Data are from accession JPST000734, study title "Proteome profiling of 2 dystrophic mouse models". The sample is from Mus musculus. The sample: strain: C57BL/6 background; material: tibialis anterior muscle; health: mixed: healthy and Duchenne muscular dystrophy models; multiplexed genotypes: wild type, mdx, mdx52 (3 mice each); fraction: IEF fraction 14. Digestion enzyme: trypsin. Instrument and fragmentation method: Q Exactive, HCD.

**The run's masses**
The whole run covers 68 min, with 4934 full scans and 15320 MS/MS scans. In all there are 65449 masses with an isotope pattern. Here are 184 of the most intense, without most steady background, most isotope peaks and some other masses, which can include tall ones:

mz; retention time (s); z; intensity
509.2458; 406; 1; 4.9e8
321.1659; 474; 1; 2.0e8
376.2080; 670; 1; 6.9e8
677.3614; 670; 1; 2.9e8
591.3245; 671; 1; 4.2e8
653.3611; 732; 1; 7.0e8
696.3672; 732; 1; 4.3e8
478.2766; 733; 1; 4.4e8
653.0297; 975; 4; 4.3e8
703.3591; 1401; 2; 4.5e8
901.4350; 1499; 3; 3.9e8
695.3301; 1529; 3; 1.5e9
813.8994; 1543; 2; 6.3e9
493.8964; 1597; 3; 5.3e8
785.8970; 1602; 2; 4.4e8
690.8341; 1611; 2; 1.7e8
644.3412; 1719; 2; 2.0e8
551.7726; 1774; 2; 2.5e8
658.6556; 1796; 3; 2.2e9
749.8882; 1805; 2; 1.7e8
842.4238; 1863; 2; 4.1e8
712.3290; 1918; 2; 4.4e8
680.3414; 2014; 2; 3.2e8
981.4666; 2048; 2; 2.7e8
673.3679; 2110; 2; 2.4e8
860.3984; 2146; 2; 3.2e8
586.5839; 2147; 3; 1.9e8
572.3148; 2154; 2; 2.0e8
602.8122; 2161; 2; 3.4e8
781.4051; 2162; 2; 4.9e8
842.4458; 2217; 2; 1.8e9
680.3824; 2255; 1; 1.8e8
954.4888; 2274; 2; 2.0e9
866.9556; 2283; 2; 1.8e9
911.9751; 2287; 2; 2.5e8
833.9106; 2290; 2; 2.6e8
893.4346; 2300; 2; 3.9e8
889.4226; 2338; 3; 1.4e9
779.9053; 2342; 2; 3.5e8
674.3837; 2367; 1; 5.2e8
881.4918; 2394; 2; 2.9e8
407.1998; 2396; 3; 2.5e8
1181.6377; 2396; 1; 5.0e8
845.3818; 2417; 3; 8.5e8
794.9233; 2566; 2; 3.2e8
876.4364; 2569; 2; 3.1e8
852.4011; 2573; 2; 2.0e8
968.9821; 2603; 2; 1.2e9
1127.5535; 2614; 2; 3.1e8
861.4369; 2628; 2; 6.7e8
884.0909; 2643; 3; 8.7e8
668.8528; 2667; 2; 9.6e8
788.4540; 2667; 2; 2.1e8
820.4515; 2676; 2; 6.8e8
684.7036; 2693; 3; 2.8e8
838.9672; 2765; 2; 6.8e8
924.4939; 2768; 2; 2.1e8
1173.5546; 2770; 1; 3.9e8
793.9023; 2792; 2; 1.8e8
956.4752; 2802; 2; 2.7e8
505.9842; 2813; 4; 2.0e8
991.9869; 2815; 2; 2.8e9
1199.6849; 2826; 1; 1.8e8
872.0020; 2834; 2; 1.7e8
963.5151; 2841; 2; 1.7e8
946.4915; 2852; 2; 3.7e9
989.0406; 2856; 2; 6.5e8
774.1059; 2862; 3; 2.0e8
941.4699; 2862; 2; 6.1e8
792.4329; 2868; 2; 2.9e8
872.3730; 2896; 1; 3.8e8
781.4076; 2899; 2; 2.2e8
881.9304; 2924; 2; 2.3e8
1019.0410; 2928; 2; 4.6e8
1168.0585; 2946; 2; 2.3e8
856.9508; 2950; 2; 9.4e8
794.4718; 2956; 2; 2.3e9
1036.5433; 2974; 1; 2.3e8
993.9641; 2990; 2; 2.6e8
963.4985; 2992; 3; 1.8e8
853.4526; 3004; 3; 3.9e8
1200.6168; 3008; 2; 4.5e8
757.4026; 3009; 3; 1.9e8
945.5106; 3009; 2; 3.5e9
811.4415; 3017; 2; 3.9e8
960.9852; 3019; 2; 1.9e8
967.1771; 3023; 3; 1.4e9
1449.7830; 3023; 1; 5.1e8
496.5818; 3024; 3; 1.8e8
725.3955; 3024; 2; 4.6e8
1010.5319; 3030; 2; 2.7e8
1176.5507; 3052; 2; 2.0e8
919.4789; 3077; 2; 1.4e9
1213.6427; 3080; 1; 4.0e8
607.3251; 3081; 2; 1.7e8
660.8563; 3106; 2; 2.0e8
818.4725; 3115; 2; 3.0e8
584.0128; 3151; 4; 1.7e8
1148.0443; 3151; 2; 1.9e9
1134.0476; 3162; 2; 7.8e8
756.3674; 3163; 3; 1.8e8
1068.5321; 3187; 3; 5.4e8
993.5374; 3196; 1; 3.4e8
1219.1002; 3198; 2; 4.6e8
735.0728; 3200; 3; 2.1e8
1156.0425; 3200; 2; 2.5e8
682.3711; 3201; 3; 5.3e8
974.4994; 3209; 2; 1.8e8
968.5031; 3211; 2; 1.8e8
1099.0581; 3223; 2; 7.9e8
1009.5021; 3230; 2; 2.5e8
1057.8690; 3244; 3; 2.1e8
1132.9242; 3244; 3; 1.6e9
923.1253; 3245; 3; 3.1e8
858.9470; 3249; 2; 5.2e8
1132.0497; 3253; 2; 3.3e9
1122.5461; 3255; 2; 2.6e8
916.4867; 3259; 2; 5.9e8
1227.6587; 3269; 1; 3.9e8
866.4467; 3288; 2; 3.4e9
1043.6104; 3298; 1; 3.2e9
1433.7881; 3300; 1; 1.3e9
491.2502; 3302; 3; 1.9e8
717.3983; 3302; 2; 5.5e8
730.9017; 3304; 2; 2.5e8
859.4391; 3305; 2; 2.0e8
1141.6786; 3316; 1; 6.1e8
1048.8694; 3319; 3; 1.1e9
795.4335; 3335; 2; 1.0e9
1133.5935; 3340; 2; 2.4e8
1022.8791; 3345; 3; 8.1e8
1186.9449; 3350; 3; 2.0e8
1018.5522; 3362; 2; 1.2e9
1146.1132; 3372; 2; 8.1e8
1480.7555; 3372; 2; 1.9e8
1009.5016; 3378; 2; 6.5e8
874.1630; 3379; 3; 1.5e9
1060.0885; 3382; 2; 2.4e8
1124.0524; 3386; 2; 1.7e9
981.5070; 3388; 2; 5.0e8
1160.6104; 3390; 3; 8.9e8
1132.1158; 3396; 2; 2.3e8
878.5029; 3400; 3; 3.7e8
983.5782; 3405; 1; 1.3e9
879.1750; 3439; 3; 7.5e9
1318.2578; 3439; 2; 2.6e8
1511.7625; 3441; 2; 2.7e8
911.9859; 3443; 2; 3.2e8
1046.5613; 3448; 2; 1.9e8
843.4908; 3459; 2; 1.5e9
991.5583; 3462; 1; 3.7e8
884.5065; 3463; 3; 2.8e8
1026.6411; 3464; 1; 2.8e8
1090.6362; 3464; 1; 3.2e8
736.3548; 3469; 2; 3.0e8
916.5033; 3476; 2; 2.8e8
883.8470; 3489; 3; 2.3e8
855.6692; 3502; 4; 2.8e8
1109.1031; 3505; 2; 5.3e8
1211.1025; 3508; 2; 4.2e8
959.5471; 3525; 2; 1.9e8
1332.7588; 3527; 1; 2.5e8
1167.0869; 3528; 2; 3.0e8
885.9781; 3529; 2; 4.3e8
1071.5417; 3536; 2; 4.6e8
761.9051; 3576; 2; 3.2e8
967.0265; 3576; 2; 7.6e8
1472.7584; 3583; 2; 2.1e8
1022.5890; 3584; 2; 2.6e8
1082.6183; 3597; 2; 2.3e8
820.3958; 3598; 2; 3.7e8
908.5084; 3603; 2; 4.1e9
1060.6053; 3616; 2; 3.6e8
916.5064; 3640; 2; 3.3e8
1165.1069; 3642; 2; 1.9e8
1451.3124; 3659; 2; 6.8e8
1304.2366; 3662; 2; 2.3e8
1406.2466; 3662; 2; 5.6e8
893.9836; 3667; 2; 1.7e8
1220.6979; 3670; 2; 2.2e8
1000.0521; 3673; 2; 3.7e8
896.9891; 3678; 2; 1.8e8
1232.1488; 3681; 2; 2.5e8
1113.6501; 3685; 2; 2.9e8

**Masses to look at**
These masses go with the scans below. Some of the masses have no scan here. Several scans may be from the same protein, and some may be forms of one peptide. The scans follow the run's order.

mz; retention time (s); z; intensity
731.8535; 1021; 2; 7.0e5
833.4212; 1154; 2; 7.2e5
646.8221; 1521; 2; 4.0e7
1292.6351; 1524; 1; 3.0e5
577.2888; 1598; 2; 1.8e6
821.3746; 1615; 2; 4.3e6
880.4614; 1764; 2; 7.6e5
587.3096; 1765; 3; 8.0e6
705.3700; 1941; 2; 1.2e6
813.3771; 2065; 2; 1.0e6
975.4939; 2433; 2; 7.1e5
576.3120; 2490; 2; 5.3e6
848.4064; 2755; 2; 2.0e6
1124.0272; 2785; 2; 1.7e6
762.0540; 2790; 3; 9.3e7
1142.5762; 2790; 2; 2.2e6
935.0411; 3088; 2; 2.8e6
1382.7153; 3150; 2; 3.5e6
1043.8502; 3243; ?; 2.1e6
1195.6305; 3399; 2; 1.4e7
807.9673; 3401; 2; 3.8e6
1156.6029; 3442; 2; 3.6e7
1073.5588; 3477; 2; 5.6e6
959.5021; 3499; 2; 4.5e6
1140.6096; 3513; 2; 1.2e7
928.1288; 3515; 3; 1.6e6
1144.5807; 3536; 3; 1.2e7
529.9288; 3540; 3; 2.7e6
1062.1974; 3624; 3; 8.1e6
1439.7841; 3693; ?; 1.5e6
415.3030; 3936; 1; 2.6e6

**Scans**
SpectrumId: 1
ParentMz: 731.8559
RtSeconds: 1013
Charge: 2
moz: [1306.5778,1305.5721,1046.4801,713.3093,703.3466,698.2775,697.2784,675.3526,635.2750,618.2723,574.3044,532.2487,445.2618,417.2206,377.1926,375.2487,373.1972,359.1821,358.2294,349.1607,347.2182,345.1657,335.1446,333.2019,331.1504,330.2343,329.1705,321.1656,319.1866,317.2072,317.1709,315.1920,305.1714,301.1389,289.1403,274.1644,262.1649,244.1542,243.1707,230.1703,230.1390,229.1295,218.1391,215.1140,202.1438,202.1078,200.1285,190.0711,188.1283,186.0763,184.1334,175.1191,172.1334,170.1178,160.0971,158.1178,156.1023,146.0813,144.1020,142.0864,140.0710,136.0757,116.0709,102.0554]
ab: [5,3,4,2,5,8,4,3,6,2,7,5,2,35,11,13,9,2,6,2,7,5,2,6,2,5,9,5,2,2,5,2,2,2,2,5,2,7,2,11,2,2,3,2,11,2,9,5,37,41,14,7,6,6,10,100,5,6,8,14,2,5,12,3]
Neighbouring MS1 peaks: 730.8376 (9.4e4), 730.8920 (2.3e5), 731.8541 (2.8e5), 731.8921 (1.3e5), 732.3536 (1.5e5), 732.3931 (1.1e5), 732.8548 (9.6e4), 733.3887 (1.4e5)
Annotated peaks: 175.1191 y1 | 417.2206 y5 | 532.2487 y6 | 331.1504 y7^2+ | 358.2294 b1 | 445.2618 b2 | 574.3044 b3 | 703.3466 b4 | 1046.4801 b7 | 229.1295 y2-NH3 | 330.2343 a1 | 675.3526 a4 | 102.0554 immonium E | 230.1703 intact tag
Leading candidate: [+229.1629]-QSEEVEDGGGAR
ID confidence: very strong, 99%
Alternative assignments: none
From: Long-chain-fatty-acid--CoA ligase 6 (Acsl6, Q91WC3)

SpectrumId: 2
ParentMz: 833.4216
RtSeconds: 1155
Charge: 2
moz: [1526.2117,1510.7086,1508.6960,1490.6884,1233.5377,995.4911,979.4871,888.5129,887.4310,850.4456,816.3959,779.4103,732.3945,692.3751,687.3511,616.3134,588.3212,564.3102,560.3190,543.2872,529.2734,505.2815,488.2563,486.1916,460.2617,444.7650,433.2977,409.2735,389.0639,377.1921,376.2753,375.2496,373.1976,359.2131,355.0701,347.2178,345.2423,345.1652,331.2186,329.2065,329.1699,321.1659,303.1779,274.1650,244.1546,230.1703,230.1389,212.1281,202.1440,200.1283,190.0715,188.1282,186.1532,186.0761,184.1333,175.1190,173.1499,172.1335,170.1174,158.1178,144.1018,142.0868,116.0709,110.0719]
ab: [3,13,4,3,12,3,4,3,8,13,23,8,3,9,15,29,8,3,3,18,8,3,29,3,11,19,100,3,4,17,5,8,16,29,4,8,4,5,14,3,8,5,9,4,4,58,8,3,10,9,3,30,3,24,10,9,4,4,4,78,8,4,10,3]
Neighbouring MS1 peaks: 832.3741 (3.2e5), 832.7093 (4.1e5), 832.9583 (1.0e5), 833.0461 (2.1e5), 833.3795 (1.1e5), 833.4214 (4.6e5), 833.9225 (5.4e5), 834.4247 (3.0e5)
Annotated peaks: 376.2753 y1 | 433.2977 y2 | 692.3751 y5 | 779.4103 y6 | 850.4456 y7 | 979.4871 y8 | 359.2131 b1 | 488.2563 b2 | 616.3134 b3 | 687.3511 b4 | 816.3959 b5 | 887.4310 b6 | 1233.5377 b10 | 331.2186 a1 | 460.2617 a2 | 588.3212 a3 | 230.1703 intact tag
Leading candidate: [+229.1629]-EEQAEASGSDGK[+229.1629]
ID confidence: very strong, 99%
Alternative assignments: none
From: Serine/threonine-protein phosphatase 6 regulatory subunit 2 (Ppp6r2, Q8R3Q2)

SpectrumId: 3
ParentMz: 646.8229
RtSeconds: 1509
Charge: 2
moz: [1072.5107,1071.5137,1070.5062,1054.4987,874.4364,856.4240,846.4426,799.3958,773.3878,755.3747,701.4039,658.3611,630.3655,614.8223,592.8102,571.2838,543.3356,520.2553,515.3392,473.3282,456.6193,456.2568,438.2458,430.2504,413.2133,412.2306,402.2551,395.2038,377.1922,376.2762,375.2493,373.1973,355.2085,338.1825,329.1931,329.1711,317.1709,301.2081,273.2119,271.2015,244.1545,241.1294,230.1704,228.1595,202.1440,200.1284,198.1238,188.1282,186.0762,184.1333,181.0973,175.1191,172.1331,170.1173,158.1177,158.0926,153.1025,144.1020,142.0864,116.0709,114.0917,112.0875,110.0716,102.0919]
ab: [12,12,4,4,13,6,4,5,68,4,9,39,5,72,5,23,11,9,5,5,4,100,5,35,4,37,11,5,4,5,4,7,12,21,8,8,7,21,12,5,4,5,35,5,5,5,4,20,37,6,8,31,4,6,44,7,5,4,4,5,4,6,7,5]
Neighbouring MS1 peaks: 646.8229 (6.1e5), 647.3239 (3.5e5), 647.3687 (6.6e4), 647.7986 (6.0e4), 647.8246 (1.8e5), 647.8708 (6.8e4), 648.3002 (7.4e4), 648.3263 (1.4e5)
Annotated peaks: 175.1191 y1 | 520.2553 y4 | 301.2081 b1 | 430.2504 b2 | 543.3356 b3 | 658.3611 b4 | 773.3878 b5 | 874.4364 b6 | 158.0926 y1-NH3 | 355.2085 y3-CH4SO | 456.2568 y4-CH4SO | 571.2838 y5-CH4SO | 799.3958 y7-CH4SO | 755.3747 b5-H2O | 856.4240 b6-H2O | 273.2119 a1 | 402.2551 a2 | 515.3392 a3 | 630.3655 a4 | 846.4426 a6 | 614.8223 p-CH4SO^2+ | 112.0875 immonium R-NH3 | 230.1704 intact tag
Leading candidate: [+229.1629]-AELDDTPM[+15.9949]R
ID confidence: very strong, 99%
Alternative assignments: none
From: Splicing factor, proline- and glutamine-rich (Sfpq, Q8VIJ6)

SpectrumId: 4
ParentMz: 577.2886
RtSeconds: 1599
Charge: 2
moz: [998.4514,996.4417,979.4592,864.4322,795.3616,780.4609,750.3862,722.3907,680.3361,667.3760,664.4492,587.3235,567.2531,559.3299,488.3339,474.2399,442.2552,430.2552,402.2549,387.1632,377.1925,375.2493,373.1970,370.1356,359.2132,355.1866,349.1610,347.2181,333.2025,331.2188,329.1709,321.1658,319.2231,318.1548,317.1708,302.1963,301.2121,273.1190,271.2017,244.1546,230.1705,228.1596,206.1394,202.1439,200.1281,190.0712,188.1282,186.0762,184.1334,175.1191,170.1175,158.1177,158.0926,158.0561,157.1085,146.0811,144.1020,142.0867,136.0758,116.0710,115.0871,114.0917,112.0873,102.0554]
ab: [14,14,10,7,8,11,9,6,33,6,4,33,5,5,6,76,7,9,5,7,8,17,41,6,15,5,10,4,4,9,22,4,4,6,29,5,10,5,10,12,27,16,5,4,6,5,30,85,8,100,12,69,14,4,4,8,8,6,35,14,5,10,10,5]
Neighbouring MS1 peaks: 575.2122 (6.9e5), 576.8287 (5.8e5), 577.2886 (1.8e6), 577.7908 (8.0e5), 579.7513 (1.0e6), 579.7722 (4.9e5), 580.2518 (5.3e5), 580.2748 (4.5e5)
Annotated peaks: 175.1191 y1 | 567.2531 y4 | 680.3361 y5 | 795.3616 y6 | 359.2132 b1 | 474.2399 b2 | 587.3235 b3 | 750.3862 b4 | 864.4322 b5 | 979.4592 b6 | 157.1085 y1-H2O | 158.0926 y1-NH3 | 273.1190 y2-NH3 | 387.1632 y3-NH3 | 331.2188 a1 | 559.3299 a3 | 722.3907 a4 | 102.0554 immonium E | 112.0873 immonium R-NH3 | 136.0758 immonium Y | 230.1705 intact tag
Leading candidate: [+229.1629]-EDLYNDR
ID confidence: very strong, 99%
Alternative assignments: none
From: Cytochrome b-c1 complex subunit 7 (Uqcrb, Q9D855)

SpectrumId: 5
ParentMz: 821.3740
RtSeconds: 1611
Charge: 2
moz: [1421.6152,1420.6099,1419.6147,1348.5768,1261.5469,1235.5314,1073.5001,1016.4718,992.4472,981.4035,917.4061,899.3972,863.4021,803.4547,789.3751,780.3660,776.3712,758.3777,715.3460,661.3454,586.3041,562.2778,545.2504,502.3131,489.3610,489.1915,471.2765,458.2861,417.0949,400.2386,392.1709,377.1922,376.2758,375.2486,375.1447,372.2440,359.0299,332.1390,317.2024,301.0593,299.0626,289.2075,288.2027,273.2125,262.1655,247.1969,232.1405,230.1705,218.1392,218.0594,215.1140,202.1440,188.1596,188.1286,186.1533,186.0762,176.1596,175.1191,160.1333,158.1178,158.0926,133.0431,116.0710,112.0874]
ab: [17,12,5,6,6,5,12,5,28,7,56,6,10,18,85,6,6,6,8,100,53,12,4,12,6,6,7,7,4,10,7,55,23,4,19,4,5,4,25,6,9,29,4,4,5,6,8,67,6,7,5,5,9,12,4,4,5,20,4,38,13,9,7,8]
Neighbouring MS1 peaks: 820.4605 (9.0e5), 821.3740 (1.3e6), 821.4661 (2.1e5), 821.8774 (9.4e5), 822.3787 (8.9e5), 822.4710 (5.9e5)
Annotated peaks: 175.1191 y1 | 232.1405 y2 | 392.1709 y3 | 562.2778 y5 | 661.3454 y6 | 776.3712 y7 | 863.4021 y8 | 992.4472 y9 | 317.2024 b1 | 981.4035 b7 | 158.0926 y1-NH3 | 215.1140 y2-NH3 | 375.1447 y3-NH3 | 545.2504 y5-NH3 | 1261.5469 y12-CH4SO | 400.2386 b2-CH4SO | 471.2765 b3-CH4SO | 586.3041 b4-CH4SO | 715.3460 b5-CH4SO | 917.4061 b7-CH4SO | 1016.4718 b8-CH4SO | 1073.5001 b9-CH4SO | 289.2075 a1 | 789.3751 p-CH4SO^2+ | 112.0874 immonium R-NH3 | 133.0431 immonium C(cam) | 230.1705 intact tag
Leading candidate: [+229.1629]-SM[+15.9949]ADESDVGIC[+57.0215]GR
ID confidence: very strong, 99%
Alternative assignments: none
From: ATP-binding cassette sub-family A member 9 (Abca9, Q8K449)

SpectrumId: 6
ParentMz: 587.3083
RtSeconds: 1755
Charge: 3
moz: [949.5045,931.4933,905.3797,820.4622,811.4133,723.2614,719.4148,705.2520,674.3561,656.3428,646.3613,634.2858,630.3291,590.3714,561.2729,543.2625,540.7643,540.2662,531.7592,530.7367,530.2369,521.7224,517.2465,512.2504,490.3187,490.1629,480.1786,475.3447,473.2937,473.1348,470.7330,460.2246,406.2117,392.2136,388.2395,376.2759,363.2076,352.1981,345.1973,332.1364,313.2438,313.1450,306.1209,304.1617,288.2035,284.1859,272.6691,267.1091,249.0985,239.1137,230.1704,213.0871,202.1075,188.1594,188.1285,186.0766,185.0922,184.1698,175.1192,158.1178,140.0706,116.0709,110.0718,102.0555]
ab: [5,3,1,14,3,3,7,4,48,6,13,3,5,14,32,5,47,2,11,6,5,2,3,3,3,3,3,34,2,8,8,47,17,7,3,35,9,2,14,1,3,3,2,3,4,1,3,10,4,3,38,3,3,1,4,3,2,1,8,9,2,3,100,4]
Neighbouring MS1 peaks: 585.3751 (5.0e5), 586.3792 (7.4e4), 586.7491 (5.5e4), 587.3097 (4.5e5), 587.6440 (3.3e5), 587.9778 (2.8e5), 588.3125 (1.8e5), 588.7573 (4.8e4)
Annotated peaks: 376.2759 y1 | 475.3447 y2 | 590.3714 y3 | 719.4148 y4 | 820.4622 y5 | 949.5045 y6 | 345.1973 b1 | 460.2246 b2 | 561.2729 b3 | 674.3561 b4 | 811.4133 b5 | 406.2117 b5^2+ | 470.7330 b6^2+ | 931.4933 y6-H2O | 543.2625 b3-H2O | 656.3428 b4-H2O | 512.2504 b7-H2O^2+ | 634.2858 b9-H2O^2+ | 646.3613 a4 | 239.1137 HE-CO internal | 249.0985 HE-H2O internal | 267.1091 HE internal | 352.1981 TLH internal | 102.0555 immonium E | 110.0718 immonium H | 230.1704 intact tag
Leading candidate: [+229.1629]-DDTLHETEDVK[+229.1629]
ID confidence: very strong, 99%
Alternative assignments: none
From: Cytochrome b-c1 complex subunit 7 (Uqcrb, Q9D855)

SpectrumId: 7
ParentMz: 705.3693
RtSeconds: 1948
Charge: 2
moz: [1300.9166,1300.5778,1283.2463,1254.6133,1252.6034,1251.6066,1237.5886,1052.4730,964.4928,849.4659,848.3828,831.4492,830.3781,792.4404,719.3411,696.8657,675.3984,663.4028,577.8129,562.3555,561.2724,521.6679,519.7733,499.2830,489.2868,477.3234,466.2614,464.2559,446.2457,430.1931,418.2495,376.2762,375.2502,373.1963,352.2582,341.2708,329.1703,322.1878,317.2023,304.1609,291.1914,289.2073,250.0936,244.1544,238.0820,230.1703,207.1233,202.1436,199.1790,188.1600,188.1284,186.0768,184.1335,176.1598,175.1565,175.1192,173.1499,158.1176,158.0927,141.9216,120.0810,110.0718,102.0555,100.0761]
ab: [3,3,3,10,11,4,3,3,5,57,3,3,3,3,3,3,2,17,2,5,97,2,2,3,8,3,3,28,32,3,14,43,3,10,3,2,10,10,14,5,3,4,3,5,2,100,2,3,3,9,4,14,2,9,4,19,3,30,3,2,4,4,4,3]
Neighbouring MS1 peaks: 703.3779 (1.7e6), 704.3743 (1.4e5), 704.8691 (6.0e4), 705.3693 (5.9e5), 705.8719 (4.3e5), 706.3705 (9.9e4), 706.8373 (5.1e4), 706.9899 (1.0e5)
Annotated peaks: 376.2762 y1 | 562.3555 y2 | 663.4028 y3 | 792.4404 y4 | 849.4659 y5 | 964.4928 y6 | 317.2023 b1 | 446.2457 b2 | 561.2724 b3 | 848.3828 b6 | 831.4492 y5-H2O | 830.3781 b6-H2O | 289.2073 a1 | 418.2495 a2 | 102.0555 immonium E | 230.1703 intact tag
Leading candidate: [+229.1629]-SEN[+0.9840]GETWK[+229.1629]
ID confidence: very strong, 99%
Alternative assignments: none
From: Ankyrin-3 (Ank3, G5E8K5)

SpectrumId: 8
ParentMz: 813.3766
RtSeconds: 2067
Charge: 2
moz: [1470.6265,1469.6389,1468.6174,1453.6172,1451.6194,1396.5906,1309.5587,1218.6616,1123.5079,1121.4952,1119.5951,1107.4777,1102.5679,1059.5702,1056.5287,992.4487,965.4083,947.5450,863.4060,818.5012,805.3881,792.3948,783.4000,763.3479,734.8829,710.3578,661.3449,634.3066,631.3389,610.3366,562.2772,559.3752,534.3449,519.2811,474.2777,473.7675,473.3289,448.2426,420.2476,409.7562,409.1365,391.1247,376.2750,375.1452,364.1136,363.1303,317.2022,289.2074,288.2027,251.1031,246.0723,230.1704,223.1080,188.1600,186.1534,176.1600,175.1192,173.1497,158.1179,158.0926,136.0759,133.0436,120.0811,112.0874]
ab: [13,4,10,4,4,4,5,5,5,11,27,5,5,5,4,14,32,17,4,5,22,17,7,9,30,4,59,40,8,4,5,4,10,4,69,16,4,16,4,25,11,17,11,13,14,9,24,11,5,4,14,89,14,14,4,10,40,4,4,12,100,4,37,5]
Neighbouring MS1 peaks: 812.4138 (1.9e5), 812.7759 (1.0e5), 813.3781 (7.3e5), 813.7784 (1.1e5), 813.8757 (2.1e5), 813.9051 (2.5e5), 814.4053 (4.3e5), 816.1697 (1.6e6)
Against scan 5, the neutral mass is about 15.99 Da lighter. Recurring here: scan 5's b1, y1, y5, y6, y8 and y9. Shifted by that mass: that scan's b7 to 965.4083.
Annotated peaks: 175.1192 y1 | 562.2772 y5 | 661.3449 y6 | 863.4060 y8 | 992.4487 y9 | 1107.4777 y10 | 1309.5587 y12 | 317.2022 b1 | 448.2426 b2 | 519.2811 b3 | 634.3066 b4 | 763.3479 b5 | 965.4083 b7 | 1121.4952 b9 | 1451.6194 b12 | 158.0926 y1-NH3 | 375.1452 y3-NH3 | 289.2074 a1 | 420.2476 a2 | 112.0874 immonium R-NH3 | 133.0436 immonium C(cam) | 230.1704 intact tag
Leading candidate: [+229.1629]-SMADESDVGIC[+57.0215]GR
ID confidence: very strong, 99%
Alternative assignments: none
From: ATP-binding cassette sub-family A member 9 (Abca9, Q8K449)

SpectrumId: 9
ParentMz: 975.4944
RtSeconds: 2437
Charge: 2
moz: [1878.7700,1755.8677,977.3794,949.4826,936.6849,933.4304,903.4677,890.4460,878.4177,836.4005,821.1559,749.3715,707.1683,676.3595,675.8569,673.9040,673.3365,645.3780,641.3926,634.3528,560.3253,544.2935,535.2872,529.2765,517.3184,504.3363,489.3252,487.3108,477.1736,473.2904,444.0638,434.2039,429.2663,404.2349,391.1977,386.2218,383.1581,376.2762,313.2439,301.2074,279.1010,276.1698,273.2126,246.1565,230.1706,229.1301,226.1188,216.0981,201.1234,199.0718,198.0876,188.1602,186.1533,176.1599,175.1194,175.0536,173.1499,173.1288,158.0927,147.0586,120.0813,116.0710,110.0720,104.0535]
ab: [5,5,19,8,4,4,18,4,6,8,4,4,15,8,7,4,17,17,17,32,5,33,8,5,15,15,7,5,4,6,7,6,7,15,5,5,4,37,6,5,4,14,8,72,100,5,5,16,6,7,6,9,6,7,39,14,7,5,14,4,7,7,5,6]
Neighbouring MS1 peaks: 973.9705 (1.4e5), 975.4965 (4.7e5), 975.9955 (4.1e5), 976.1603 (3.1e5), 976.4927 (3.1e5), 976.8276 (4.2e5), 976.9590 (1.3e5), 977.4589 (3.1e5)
Annotated peaks: 175.1194 y1 | 246.1565 y2 | 529.2765 y5 | 301.2074 b1 | 429.2663 b2 | 544.2935 b3 | 673.3365 b4 | 836.4005 b5 | 949.4826 b6 | 158.0927 y1-NH3 | 229.1301 y2-NH3 | 273.2126 a1 | 230.1706 intact tag
Leading candidate: [+229.1629]-AQDEYLTVTGNPADAR
ID confidence: very strong, 99%
Alternative assignments: none
From: Beta/gamma crystallin domain-containing protein 3 (Crybg3, Q80W49)

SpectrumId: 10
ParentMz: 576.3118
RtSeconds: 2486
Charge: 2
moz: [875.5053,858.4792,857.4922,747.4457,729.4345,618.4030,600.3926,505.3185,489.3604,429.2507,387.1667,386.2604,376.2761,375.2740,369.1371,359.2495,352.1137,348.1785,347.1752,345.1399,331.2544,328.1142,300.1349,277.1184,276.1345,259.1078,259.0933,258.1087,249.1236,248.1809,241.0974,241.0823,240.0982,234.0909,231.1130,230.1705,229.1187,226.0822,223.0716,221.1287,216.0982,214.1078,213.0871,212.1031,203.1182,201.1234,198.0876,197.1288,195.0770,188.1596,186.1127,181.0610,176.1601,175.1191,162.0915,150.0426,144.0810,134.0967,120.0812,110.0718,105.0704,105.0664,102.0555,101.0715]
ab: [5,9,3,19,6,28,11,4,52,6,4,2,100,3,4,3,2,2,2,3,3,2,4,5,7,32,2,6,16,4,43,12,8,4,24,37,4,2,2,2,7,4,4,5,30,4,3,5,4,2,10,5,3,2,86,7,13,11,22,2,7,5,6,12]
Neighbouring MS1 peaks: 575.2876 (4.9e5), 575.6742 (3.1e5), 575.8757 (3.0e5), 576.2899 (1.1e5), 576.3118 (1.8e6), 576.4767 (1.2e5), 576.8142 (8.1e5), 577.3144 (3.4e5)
Annotated peaks: 376.2761 y1 | 505.3185 y2 | 618.4030 y3 | 747.4457 y4 | 258.1087 b2 | 359.2495 y1-NH3 | 600.3926 y3-H2O | 729.4345 y4-H2O | 240.0982 b2-H2O | 241.0823 b2-NH3 | 387.1667 b3-H2O | 101.0715 immonium Q | 102.0555 immonium E | 120.0812 immonium F | 230.1705 intact tag
Leading candidate: [+42.0106]-QSFELEK[+229.1629]
ID confidence: weak, 45%
Alternative assignments: [+42.0106]-QSFLEEK[+229.1629] [very weak, 25%]; none of these [very weak, 30%]

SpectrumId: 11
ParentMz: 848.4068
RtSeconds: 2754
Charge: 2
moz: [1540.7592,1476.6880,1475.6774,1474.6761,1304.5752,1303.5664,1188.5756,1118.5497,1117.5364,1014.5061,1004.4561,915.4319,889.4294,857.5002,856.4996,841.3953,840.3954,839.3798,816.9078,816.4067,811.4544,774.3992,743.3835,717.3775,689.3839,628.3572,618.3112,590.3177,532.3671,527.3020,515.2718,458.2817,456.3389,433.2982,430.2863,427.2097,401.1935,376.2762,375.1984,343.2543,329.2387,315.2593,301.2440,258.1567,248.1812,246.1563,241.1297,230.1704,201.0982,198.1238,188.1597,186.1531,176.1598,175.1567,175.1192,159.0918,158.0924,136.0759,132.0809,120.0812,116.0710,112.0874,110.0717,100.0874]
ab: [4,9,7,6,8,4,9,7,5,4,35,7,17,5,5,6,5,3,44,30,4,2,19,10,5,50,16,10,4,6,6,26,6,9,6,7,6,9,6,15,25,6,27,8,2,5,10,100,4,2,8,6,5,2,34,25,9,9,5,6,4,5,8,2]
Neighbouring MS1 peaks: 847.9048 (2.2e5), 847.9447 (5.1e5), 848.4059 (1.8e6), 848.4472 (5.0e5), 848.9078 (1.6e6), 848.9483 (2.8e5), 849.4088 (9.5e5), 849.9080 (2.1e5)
Annotated peaks: 175.1192 y1 | 329.2387 b1 | 458.2817 b2 | 618.3112 b3 | 717.3775 b4 | 774.3992 b5 | 889.4294 b6 | 1004.4561 b7 | 1117.5364 b8 | 1188.5756 b9 | 158.0924 y1-NH3 | 258.1567 y2-CH4SO | 515.2718 y4-CH4SO | 628.3572 y5-CH4SO | 743.3835 y6-CH4SO | 915.4319 y8-CH4SO | 1014.5061 y9-CH4SO | 1303.5664 y11-CH4SO | 301.2440 a1 | 430.2863 a2 | 590.3177 a3 | 689.3839 a4 | 816.4067 p-CH4SO^2+ | 112.0874 immonium R-NH3 | 159.0918 immonium W | 230.1704 intact tag | 816.9078 p-CH4SO^2+ iso1
Leading candidate: [+229.1629]-VEC[+57.0215]VGDDIAWM[+15.9949]R
ID confidence: very strong, 99%
Alternative assignments: none
From: Phosphoenolpyruvate carboxykinase [GTP], mitochondrial (Pck2, Q8BH04)

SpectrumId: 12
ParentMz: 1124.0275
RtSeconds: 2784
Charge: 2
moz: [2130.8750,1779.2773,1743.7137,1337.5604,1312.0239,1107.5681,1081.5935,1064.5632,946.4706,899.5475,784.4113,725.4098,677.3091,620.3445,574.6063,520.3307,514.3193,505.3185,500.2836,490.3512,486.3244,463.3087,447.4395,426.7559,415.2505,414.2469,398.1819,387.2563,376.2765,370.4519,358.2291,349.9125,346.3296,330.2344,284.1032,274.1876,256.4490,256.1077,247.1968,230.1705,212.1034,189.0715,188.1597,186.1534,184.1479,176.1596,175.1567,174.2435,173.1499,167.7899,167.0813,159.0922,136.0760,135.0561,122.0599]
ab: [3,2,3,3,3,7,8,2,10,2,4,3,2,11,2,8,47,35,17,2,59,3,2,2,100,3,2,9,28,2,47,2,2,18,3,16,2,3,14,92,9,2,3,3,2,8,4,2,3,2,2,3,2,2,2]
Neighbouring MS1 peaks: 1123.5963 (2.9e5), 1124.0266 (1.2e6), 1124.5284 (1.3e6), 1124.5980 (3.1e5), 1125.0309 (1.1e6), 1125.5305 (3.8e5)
Annotated peaks: 376.2765 y1 | 505.3185 y2 | 620.3445 y3 | 946.4706 y5 | 358.2291 b1 | 415.2505 b2 | 514.3193 b3 | 725.4098 b5 | 330.2344 a1 | 387.2563 a2 | 486.3244 a3 | 212.1034 PN internal | 398.1819 PNW internal | 136.0760 immonium Y | 159.0922 immonium W | 230.1705 intact tag
Leading candidate: [+229.1629]-QGVPNWDC[+57.0215]DYYDEK[+229.1629]
ID confidence: very strong, 99%
Alternative assignments: none
From: Methionine--tRNA ligase, mitochondrial (Mars2, Q499X9)

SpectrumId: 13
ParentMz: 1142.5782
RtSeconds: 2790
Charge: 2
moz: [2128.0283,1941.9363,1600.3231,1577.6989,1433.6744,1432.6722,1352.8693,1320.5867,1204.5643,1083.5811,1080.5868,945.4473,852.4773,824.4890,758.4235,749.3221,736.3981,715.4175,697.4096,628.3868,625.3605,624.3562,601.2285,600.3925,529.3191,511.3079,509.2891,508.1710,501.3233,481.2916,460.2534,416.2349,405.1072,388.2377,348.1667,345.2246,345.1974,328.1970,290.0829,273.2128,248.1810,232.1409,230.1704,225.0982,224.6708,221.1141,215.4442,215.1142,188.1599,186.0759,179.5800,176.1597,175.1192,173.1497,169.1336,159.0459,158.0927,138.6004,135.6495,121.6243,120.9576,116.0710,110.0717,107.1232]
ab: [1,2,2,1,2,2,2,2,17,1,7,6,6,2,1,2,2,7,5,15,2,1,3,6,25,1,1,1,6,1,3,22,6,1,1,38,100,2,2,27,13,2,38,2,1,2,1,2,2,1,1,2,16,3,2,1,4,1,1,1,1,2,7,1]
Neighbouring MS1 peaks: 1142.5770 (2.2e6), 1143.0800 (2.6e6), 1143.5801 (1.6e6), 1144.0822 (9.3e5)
Annotated peaks: 175.1192 y1 | 232.1409 y2 | 345.2246 y3 | 460.2534 y4 | 749.3221 y6 | 945.4473 y8 | 1204.5643 y11 | 1432.6722 y13 | 345.1974 b1 | 416.2349 b2 | 529.3191 b3 | 628.3868 b4 | 715.4175 b5 | 852.4773 b6 | 1080.5868 b8 | 158.0927 y1-NH3 | 215.1142 y2-NH3 | 328.1970 y3-NH3 | 511.3079 b3-H2O | 697.4096 b5-H2O | 388.2377 a2 | 501.3233 a3 | 600.3925 a4 | 824.4890 a6 | 225.0982 SH internal | 290.0829 C[+57.0215]E internal | 405.1072 C[+57.0215]ED internal | 601.2285 PVC[+57.0215]ED internal | 110.0717 immonium H | 230.1704 intact tag | 1433.6744 y13 iso1
Leading candidate: [+229.1629]-N[+0.9840]ALVSHLDGTTPVC[+57.0215]EDIGR
ID confidence: very strong, 99%
Alternative assignments: none
From: Cytochrome b-c1 complex subunit 1, mitochondrial (Uqcrc1, Q9CZ13)

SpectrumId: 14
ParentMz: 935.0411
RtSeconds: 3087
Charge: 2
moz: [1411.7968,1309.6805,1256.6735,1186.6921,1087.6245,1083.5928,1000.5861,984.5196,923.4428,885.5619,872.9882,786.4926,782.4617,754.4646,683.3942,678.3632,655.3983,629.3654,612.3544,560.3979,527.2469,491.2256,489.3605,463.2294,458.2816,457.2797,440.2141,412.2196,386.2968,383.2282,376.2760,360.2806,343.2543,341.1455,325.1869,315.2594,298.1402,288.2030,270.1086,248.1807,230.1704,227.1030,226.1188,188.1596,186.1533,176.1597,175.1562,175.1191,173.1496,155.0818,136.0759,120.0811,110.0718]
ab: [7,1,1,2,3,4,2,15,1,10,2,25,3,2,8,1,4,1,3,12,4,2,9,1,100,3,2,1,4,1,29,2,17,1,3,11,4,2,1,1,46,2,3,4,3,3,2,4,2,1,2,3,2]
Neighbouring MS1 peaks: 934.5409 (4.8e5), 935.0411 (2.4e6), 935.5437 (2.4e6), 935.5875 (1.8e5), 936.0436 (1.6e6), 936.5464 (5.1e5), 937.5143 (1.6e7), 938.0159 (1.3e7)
Annotated peaks: 376.2760 y1 | 489.3605 y2 | 560.3979 y3 | 786.4926 y5 | 885.5619 y6 | 1000.5861 y7 | 1087.6245 y8 | 1186.6921 y9 | 629.3654 y10^2+ | 1411.7968 y12 | 343.2543 b1 | 458.2816 b2 | 612.3544 b4 | 683.3942 b5 | 782.4617 b6 | 984.5196 b8 | 1083.5928 b9 | 1309.6805 b11 | 315.2594 a1 | 655.3983 a5 | 754.4646 a6 | 155.0818 PG internal | 226.1188 PGA internal | 227.1030 PE internal | 270.1086 DPG internal | 298.1402 PEA internal | 325.1869 PGAV internal | 341.1455 DPGA internal | 412.2196 PGAVS internal | 527.2469 PGAVSD internal | 230.1704 intact tag
Leading candidate: [+229.1629]-LDPGAVSDVPEAIK[+229.1629]
ID confidence: very strong, 99%
Alternative assignments: none
From: Phosphatidylinositol 4-kinase alpha (Pi4ka, E9Q3L2)

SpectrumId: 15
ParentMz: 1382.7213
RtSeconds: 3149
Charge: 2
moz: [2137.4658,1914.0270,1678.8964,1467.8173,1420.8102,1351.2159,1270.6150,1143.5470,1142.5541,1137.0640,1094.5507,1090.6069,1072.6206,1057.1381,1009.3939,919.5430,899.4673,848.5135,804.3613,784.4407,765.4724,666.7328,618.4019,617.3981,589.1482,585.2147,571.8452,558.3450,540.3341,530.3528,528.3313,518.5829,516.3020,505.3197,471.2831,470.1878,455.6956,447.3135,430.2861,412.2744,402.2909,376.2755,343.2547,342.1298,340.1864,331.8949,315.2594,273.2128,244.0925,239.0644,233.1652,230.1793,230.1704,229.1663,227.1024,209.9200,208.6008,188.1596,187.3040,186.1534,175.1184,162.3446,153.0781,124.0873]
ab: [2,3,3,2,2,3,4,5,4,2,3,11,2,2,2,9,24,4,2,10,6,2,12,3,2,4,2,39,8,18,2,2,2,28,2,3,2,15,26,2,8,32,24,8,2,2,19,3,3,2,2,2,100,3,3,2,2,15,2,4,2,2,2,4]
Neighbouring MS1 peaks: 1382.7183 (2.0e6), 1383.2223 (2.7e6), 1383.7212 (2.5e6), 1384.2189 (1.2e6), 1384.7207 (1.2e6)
Annotated peaks: 376.2755 y1 | 505.3197 y2 | 618.4019 y3 | 765.4724 y4 | 343.2547 b1 | 430.2861 b2 | 558.3450 b3 | 784.4407 b5 | 899.4673 b6 | 1142.5541 b8 | 1270.6150 b9 | 848.5135 y5-CH4SO | 919.5430 y6-CH4SO | 1090.6069 y8-CH4SO | 412.2744 b2-H2O | 540.3341 b3-H2O | 315.2594 a1 | 402.2909 a2 | 530.3528 a3 | 227.1024 PE internal | 244.0925 DQ internal | 342.1298 PED internal | 470.1878 QPED internal | 585.2147 PEDQD internal | 230.1704 intact tag
Leading candidate: [+229.1629]-LSQPEDQDQINIGNAM[+15.9949]FIEK[+229.1629]
ID confidence: very strong, 99%
Alternative assignments: none
From: Serine (or cysteine) peptidase inhibitor, clade A, member 3K (Serpina3k, A0A0R4J0I1) (or a close relative)

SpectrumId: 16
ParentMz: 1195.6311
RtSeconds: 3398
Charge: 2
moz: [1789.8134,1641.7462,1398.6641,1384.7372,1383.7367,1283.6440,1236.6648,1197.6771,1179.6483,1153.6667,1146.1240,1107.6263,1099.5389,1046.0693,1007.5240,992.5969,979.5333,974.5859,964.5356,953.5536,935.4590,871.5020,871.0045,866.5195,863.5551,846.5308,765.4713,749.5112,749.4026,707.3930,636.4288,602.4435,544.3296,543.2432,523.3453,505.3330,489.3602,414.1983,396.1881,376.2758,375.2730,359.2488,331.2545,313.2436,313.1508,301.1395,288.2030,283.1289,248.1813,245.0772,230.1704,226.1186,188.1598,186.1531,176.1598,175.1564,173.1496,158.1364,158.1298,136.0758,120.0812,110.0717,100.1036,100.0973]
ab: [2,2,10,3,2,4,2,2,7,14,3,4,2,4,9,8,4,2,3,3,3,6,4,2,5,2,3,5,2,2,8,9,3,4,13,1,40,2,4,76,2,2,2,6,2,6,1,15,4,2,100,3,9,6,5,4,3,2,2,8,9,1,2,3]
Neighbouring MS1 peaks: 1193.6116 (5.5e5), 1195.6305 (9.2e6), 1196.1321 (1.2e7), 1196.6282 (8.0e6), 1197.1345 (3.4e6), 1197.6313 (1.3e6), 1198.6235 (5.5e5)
Annotated peaks: 376.2758 y1 | 489.3602 y2 | 602.4435 y3 | 749.5112 y4 | 863.5551 y5 | 992.5969 y6 | 1107.6263 y7 | 1236.6648 y8 | 1383.7367 y9 | 1007.5240 b6 | 1283.6440 b8 | 1398.6641 b9 | 1641.7462 b11 | 359.2488 y1-NH3 | 846.5308 y5-NH3 | 974.5859 y6-H2O | 979.5333 a6 | 245.0772 ED internal | 120.0812 immonium F | 136.0758 immonium Y | 230.1704 intact tag | 1384.7372 y9 iso1
Leading candidate: [+229.1629]-SIYGEK[+100.0160]FEDENFILK[+229.1629]
ID confidence: strong, 85%
Alternative assignments: none of these [very weak, 15%]
From: Peptidyl-prolyl cis-trans isomerase A (Ppia, P17742)

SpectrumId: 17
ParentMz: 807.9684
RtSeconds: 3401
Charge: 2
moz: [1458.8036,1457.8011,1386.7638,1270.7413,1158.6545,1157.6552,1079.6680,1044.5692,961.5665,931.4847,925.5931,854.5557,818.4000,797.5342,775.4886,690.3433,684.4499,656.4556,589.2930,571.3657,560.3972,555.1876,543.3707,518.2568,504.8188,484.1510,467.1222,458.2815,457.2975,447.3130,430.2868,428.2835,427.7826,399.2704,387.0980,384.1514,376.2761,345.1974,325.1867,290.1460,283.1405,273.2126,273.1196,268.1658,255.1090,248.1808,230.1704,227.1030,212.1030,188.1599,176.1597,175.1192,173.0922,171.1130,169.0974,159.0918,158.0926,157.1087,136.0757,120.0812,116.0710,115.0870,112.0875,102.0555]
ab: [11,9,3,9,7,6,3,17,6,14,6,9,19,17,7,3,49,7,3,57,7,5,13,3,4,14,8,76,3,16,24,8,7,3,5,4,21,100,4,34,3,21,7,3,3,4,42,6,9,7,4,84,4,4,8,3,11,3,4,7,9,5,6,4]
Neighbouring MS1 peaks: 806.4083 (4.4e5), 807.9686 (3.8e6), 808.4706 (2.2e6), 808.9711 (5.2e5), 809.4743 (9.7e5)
Annotated peaks: 175.1192 y1 | 290.1460 y2 | 518.2568 y4 | 589.2930 y5 | 690.3433 y6 | 818.4000 y8 | 931.4847 y9 | 1044.5692 y10 | 1157.6552 y11 | 1270.7413 y12 | 345.1974 b1 | 458.2815 b2 | 571.3657 b3 | 684.4499 b4 | 797.5342 b5 | 854.5557 b6 | 925.5931 b7 | 157.1087 y1-H2O | 158.0926 y1-NH3 | 273.1196 y2-NH3 | 1079.6680 b9-H2O | 430.2868 a2 | 543.3707 a3 | 656.4556 a4 | 171.1130 LG internal | 173.0922 AT internal | 102.0555 immonium E | 112.0875 immonium R-NH3 | 230.1704 intact tag | 1158.6545 y11 iso1
Leading candidate: [+229.1629]-DLILLGATAVEDR
ID confidence: very strong, 99%
Alternative assignments: none
From: Phospholipid-transporting ATPase IF (Atp11b, Q6DFW5)

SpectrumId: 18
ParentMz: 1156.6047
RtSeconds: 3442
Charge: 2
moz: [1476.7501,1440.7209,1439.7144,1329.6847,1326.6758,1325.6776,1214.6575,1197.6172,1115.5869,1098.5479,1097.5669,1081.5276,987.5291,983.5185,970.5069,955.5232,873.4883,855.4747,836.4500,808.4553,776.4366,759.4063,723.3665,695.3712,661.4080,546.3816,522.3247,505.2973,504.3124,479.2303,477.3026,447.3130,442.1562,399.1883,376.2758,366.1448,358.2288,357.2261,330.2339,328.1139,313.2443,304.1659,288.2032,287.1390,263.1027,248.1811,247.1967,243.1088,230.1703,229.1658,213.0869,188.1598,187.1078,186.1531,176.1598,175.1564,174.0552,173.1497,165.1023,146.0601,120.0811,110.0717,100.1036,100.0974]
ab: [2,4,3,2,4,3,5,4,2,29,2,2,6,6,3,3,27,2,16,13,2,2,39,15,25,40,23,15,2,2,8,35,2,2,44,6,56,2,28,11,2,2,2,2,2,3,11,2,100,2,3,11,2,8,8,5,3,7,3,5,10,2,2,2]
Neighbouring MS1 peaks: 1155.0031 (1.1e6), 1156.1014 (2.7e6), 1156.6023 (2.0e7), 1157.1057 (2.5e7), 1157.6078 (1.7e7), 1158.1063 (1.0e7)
Annotated peaks: 376.2758 y1 | 447.3130 y2 | 546.3816 y3 | 661.4080 y4 | 776.4366 y5 | 873.4883 y6 | 987.5291 y7 | 1115.5869 y8 | 1214.6575 y9 | 1329.6847 y10 | 1476.7501 y11 | 358.2288 b1 | 505.2973 b2 | 723.3665 b3 | 836.4500 b4 | 983.5185 b5 | 1098.5479 b6 | 1197.6172 b7 | 1325.6776 b8 | 1439.7144 b9 | 759.4063 y5-NH3 | 855.4747 y6-H2O | 970.5069 y7-NH3 | 1081.5276 b6-NH3 | 330.2339 a1 | 477.3026 a2 | 695.3712 a3 | 808.4553 a4 | 955.5232 a5 | 213.0869 PD internal | 243.1088 QN internal | 263.1027 FD internal | 328.1139 PDD internal | 366.1448 FW[+31.9898] internal | 442.1562 NPDD internal | 479.2303 FW[+31.9898]I internal | 120.0811 immonium F | 230.1703 intact tag | 1326.6758 b8 iso1 | 1440.7209 b9 iso1
Leading candidate: [+229.1629]-QFW[+31.9898]IFDVQNPDDVAK[+229.1629]
ID confidence: strong, 90%
Alternative assignments: none
From: Platelet glycoprotein 4 (Cd36, Q08857)

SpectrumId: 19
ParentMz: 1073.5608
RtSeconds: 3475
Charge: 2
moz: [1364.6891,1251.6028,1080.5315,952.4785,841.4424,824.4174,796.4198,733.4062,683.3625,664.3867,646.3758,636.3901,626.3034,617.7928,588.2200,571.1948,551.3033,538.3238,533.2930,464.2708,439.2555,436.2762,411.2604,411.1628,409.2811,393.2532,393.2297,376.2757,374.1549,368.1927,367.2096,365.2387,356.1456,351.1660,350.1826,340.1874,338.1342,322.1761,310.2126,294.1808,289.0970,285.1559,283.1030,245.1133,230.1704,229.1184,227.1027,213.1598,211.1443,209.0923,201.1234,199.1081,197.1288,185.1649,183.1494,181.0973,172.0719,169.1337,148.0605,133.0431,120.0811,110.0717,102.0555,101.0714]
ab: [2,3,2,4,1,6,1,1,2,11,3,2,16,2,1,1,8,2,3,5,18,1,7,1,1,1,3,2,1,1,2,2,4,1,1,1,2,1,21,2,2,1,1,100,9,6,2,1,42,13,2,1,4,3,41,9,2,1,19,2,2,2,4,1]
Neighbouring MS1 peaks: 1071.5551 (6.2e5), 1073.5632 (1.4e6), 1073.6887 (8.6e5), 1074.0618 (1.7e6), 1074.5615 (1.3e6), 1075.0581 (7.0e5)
Annotated peaks: 148.0605 y1 | 245.1133 y2 | 374.1549 y3 | 683.3625 y6 | 393.2297 b1 | 464.2708 b2 | 551.3033 b3 | 664.3867 b4 | 824.4174 b5 | 952.4785 b6 | 1080.5315 b7 | 1251.6028 b9 | 1364.6891 b10 | 227.1027 y2-H2O | 356.1456 y3-H2O | 533.2930 b3-H2O | 646.3758 b4-H2O | 365.2387 a1 | 436.2762 a2 | 636.3901 a4 | 796.4198 a5 | 169.1337 VP-CO internal | 172.0719 NG internal | 183.1494 PI-CO internal | 185.1649 IV-CO internal | 197.1288 VP internal | 201.1234 SI internal | 211.1443 PI internal | 213.1598 IV internal | 229.1184 VE internal | 285.1559 NGI internal | 289.0970 C[+57.0215]Q internal | 310.2126 IVP internal | 409.2811 VPIV internal | 439.2555 PIVE internal | 101.0714 immonium Q | 102.0555 immonium E | 133.0431 immonium C(cam) | 230.1704 intact tag
Leading candidate: [+229.1629]-YASIC[+57.0215]QQNGIVPIVEPE
ID confidence: very strong, 99%
Alternative assignments: none
From: Fructose-bisphosphate aldolase A (Aldoa, P05064) (or a close relative)

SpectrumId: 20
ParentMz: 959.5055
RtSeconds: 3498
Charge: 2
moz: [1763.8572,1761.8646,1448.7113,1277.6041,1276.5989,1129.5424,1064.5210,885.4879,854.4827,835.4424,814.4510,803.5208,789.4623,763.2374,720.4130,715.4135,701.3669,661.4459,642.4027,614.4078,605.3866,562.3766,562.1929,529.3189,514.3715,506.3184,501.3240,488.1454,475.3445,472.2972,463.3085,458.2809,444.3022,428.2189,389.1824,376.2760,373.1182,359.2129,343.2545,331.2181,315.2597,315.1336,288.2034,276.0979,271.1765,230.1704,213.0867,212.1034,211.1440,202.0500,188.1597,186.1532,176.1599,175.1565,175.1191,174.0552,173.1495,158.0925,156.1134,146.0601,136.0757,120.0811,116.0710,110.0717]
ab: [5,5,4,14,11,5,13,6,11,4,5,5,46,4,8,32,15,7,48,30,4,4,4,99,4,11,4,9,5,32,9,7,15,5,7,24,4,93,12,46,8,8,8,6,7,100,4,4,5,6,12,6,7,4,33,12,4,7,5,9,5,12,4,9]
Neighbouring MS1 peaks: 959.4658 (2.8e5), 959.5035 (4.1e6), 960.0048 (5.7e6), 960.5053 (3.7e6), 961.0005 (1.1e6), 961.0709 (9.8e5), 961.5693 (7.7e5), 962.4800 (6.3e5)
Annotated peaks: 175.1191 y1 | 288.2034 y2 | 514.3715 y4 | 789.4623 y6 | 1064.5210 y8 | 1276.5989 y10 | 359.2129 b1 | 472.2972 b2 | 529.3189 b3 | 642.4027 b4 | 854.4827 b6 | 1129.5424 b8 | 158.0925 y1-NH3 | 271.1765 y2-NH3 | 715.4135 y5-NH3 | 331.2181 a1 | 444.3022 a2 | 501.3240 a3 | 614.4078 a4 | 211.1440 LP internal | 213.0867 PD internal | 276.0979 GW[+31.9898] internal | 373.1182 PDC[+57.0215] internal | 389.1824 GW[+31.9898]L internal | 488.1454 PDC[+57.0215]D internal | 763.2374 PDC[+57.0215]DGW[+31.9898] internal | 230.1704 intact tag | 1277.6041 y10 iso1
Leading candidate: [+229.1629]-ELGLPDC[+57.0215]DGW[+31.9898]LLLR
ID confidence: strong, 90%
Alternative assignments: none
From: Connector enhancer of kinase suppressor of Ras 1 (Cnksr1, A2A9K7)

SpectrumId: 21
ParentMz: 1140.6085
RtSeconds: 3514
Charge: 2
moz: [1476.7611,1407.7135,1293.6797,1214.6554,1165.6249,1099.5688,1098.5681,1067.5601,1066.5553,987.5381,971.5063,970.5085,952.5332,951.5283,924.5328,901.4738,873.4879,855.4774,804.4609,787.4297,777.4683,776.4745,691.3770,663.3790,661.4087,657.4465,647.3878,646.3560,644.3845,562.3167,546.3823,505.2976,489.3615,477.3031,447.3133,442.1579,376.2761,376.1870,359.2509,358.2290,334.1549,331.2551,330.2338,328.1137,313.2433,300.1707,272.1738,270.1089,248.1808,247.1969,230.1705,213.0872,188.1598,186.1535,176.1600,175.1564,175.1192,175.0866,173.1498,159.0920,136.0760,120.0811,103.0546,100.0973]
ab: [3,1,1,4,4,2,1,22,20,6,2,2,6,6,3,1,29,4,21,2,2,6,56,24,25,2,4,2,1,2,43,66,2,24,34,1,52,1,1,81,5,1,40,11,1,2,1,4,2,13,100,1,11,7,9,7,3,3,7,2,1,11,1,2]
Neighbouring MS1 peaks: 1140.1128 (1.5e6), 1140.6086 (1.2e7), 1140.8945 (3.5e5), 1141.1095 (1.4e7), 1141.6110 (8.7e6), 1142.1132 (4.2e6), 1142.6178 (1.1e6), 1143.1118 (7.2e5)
Relative to scan 18, the neutral mass is about 31.99 Da lighter. Recurring here: scan 18's y1, y2, y3, y4, y6, y7, y9 and y11. Shifted by that mass: that scan's b3 to 691.3770, b4 to 804.4609, b5 to 951.5283, b6 to 1066.5553, b7 to 1165.6249.
Annotated peaks: 376.2761 y1 | 447.3133 y2 | 546.3823 y3 | 661.4087 y4 | 873.4879 y6 | 987.5381 y7 | 1214.6554 y9 | 1476.7611 y11 | 358.2290 b1 | 505.2976 b2 | 691.3770 b3 | 804.4609 b4 | 951.5283 b5 | 1066.5553 b6 | 1165.6249 b7 | 1293.6797 b8 | 359.2509 y1-NH3 | 644.3845 y4-NH3 | 855.4774 y6-H2O | 970.5085 y7-NH3 | 1098.5681 y8-NH3 | 787.4297 b4-NH3 | 330.2338 a1 | 477.3031 a2 | 663.3790 a3 | 213.0872 PD internal | 272.1738 WI-CO internal | 300.1707 WI internal | 328.1137 PDD internal | 334.1549 FW internal | 376.1870 IFD internal | 442.1579 NPDD internal | 120.0811 immonium F | 159.0920 immonium W | 230.1705 intact tag | 952.5332 b5 iso1 | 971.5063 y7-NH3 iso1 | 1067.5601 b6 iso1
Leading candidate: [+229.1629]-QFWIFDVQNPDDVAK[+229.1629]
ID confidence: very strong, 99%
Alternative assignments: none
From: Platelet glycoprotein 4 (Cd36, Q08857)

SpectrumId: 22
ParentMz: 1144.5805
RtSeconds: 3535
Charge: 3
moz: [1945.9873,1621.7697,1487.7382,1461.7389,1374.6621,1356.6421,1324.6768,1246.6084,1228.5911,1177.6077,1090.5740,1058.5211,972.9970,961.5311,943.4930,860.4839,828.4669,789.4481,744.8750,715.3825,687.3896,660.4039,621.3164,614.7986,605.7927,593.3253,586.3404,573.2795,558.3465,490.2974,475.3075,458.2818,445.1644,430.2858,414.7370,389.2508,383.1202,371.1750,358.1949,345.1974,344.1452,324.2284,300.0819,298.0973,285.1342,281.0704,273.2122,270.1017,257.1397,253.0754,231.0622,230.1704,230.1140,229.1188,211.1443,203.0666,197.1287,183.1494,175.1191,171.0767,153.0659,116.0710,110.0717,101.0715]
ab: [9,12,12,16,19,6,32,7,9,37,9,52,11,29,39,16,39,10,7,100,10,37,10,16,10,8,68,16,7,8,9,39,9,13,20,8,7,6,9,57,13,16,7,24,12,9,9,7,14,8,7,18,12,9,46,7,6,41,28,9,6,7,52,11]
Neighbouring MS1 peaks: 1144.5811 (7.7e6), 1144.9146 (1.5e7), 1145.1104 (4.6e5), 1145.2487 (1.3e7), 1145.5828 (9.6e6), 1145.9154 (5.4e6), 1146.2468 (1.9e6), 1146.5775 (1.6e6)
Annotated peaks: 175.1191 y1 | 389.2508 y3 | 490.2974 y4 | 660.4039 y6 | 789.4481 y7 | 860.4839 y8 | 961.5311 y9 | 1090.5740 y10 | 1177.6077 y11 | 1324.6768 y12 | 1461.7389 y13 | 1621.7697 y14 | 972.9970 y17^2+ | 345.1974 b1 | 458.2818 b2 | 586.3404 b3 | 715.3825 b4 | 828.4669 b5 | 943.4930 b6 | 1058.5211 b7 | 1246.6084 b9 | 1374.6621 b10 | 1487.7382 b11 | 1228.5911 b9-H2O | 1356.6421 b10-H2O | 430.2858 a2 | 558.3465 a3 | 687.3896 a4 | 183.1494 LP-CO internal | 203.0666 DS internal | 211.1443 LP internal | 229.1188 LD internal | 230.1140 TQ internal | 231.0622 DD internal | 257.1397 HF-CO internal | 270.1017 C[+57.0215]H-CO internal | 285.1342 HF internal | 298.0973 C[+57.0215]H internal | 324.2284 LPL internal | 344.1452 LDD internal | 445.1644 C[+57.0215]HF internal | 621.3164 PLLC[+57.0215]H internal | 101.0715 immonium Q | 110.0717 immonium H | 230.1704 intact tag
Leading candidate: [+229.1629]-DLQELDDSTQLPLLC[+57.0215]HFSETAEGLTTIR
ID confidence: very strong, 99%
Alternative assignments: none
From: ATP-binding cassette sub-family C member 9 (Abcc9, P70170)

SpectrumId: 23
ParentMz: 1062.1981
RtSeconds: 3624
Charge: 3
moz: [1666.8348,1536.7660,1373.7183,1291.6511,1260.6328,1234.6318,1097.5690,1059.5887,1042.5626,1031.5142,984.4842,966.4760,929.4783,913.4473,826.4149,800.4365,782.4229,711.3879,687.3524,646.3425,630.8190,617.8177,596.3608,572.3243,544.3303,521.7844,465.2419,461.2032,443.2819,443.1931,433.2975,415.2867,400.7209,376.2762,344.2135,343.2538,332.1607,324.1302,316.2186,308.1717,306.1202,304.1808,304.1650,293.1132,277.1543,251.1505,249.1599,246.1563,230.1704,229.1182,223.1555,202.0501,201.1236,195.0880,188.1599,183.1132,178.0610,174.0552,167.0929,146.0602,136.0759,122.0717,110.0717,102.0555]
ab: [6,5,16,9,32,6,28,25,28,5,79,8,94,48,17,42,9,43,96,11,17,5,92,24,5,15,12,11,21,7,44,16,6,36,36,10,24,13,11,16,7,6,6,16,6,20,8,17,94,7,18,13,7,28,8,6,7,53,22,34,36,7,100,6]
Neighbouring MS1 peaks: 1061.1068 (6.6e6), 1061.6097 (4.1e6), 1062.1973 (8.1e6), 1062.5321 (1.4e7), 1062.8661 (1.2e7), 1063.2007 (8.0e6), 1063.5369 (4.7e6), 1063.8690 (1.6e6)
Annotated peaks: 376.2762 y1 | 433.2975 y2 | 596.3608 y3 | 711.3879 y4 | 826.4149 y5 | 913.4473 y6 | 984.4842 y7 | 1097.5690 y8 | 1234.6318 y9 | 617.8177 y9^2+ | 1291.6511 y10 | 344.2135 b1 | 443.2819 b2 | 572.3243 b3 | 687.3524 b4 | 800.4365 b5 | 929.4783 b6 | 1042.5626 b7 | 1260.6328 b8 | 1373.7183 b9 | 1536.7660 b10 | 966.4760 y7-H2O | 782.4229 b5-H2O | 316.2186 a1 | 415.2867 a2 | 544.3303 a3 | 167.0929 GH-CO internal | 195.0880 GH internal | 201.1236 VE-CO internal | 223.1555 HL-CO internal | 229.1182 VE internal | 249.1599 LY-CO internal | 251.1505 HL internal | 277.1543 LY internal | 293.1132 YE internal | 304.1650 LW[+31.9898]-CO internal | 306.1202 EGH-H2O internal | 308.1717 GHL internal | 324.1302 EGH internal | 332.1607 LW[+31.9898] internal | 443.1931 ELW[+31.9898]-H2O internal | 461.2032 ELW[+31.9898] internal | 102.0555 immonium E | 110.0717 immonium H | 136.0759 immonium Y | 230.1704 intact tag
Leading candidate: [+229.1629]-NVEDIELW[+31.9898]LYEVEGHLASDDYGK[+229.1629]
ID confidence: strong, 90%
Alternative assignments: none
From: Spectrin alpha chain, non-erythrocytic 1 (Sptan1, P16546)

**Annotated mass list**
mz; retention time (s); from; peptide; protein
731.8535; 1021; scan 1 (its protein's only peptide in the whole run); [+229.1629]-QSEEVEDGGGAR; Acsl6 (rests on one peptide)
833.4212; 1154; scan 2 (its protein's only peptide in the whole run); [+229.1629]-EEQAEASGSDGK[+229.1629]; Ppp6r2 (rests on one peptide)
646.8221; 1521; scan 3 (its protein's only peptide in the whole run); [+229.1629]-AELDDTPM[+15.9949]R; Sfpq (rests on one peptide)
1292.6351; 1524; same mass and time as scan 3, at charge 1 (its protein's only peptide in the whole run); [+229.1629]-AELDDTPM[+15.9949]R; Sfpq (rests on one peptide)
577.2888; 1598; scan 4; [+229.1629]-EDLYNDR; Uqcrb
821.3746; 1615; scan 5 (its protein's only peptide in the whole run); [+229.1629]-SM[+15.9949]ADESDVGIC[+57.0215]GR; Abca9 (rests on one peptide)
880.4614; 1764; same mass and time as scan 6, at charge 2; [+229.1629]-DDTLHETEDVK[+229.1629]; Uqcrb
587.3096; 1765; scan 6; [+229.1629]-DDTLHETEDVK[+229.1629]; Uqcrb
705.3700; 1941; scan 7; [+229.1629]-SEN[+0.9840]GETWK[+229.1629]; Ank3
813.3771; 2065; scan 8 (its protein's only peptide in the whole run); [+229.1629]-SMADESDVGIC[+57.0215]GR; Abca9 (rests on one peptide)
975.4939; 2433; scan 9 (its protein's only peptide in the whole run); [+229.1629]-AQDEYLTVTGNPADAR; Crybg3 (rests on one peptide)
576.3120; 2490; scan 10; [+42.0106]-QSFELEK[+229.1629] (only a guess); -
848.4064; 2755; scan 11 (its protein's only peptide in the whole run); [+229.1629]-VEC[+57.0215]VGDDIAWM[+15.9949]R; Pck2 (rests on one peptide)
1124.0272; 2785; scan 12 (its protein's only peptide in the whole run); [+229.1629]-QGVPNWDC[+57.0215]DYYDEK[+229.1629]; Mars2 (rests on one peptide)
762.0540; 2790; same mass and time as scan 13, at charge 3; [+229.1629]-N[+0.9840]ALVSHLDGTTPVC[+57.0215]EDIGR; Uqcrc1
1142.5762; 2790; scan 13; [+229.1629]-N[+0.9840]ALVSHLDGTTPVC[+57.0215]EDIGR; Uqcrc1
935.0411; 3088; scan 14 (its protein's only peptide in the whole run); [+229.1629]-LDPGAVSDVPEAIK[+229.1629]; Pi4ka (rests on one peptide)
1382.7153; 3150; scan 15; [+229.1629]-LSQPEDQDQINIGNAM[+15.9949]FIEK[+229.1629]; Serpina3k (or a close relative)
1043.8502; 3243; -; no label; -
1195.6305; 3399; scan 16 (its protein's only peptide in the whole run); [+229.1629]-SIYGEK[+100.0160]FEDENFILK[+229.1629]; Ppia (rests on one peptide)
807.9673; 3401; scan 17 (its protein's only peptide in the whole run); [+229.1629]-DLILLGATAVEDR; Atp11b (rests on one peptide)
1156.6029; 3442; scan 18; [+229.1629]-QFW[+31.9898]IFDVQNPDDVAK[+229.1629]; Cd36
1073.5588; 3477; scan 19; [+229.1629]-YASIC[+57.0215]QQNGIVPIVEPE; Aldoa (or a close relative)
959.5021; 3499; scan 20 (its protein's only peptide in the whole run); [+229.1629]-ELGLPDC[+57.0215]DGW[+31.9898]LLLR; Cnksr1 (rests on one peptide)
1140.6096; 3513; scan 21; [+229.1629]-QFWIFDVQNPDDVAK[+229.1629]; Cd36
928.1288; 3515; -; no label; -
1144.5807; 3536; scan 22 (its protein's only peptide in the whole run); [+229.1629]-DLQELDDSTQLPLLC[+57.0215]HFSETAEGLTTIR; Abcc9 (rests on one peptide)
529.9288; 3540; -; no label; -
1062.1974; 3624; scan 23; [+229.1629]-NVEDIELW[+31.9898]LYEVEGHLASDDYGK[+229.1629]; Sptan1
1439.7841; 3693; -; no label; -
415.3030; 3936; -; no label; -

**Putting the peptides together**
- Scans 4 and 6: 2 peptides of Cytochrome b-c1 complex subunit 7 (Uqcrb, Q9D855). These scans cover residues 35-45 and 53-59 of its 111 residues.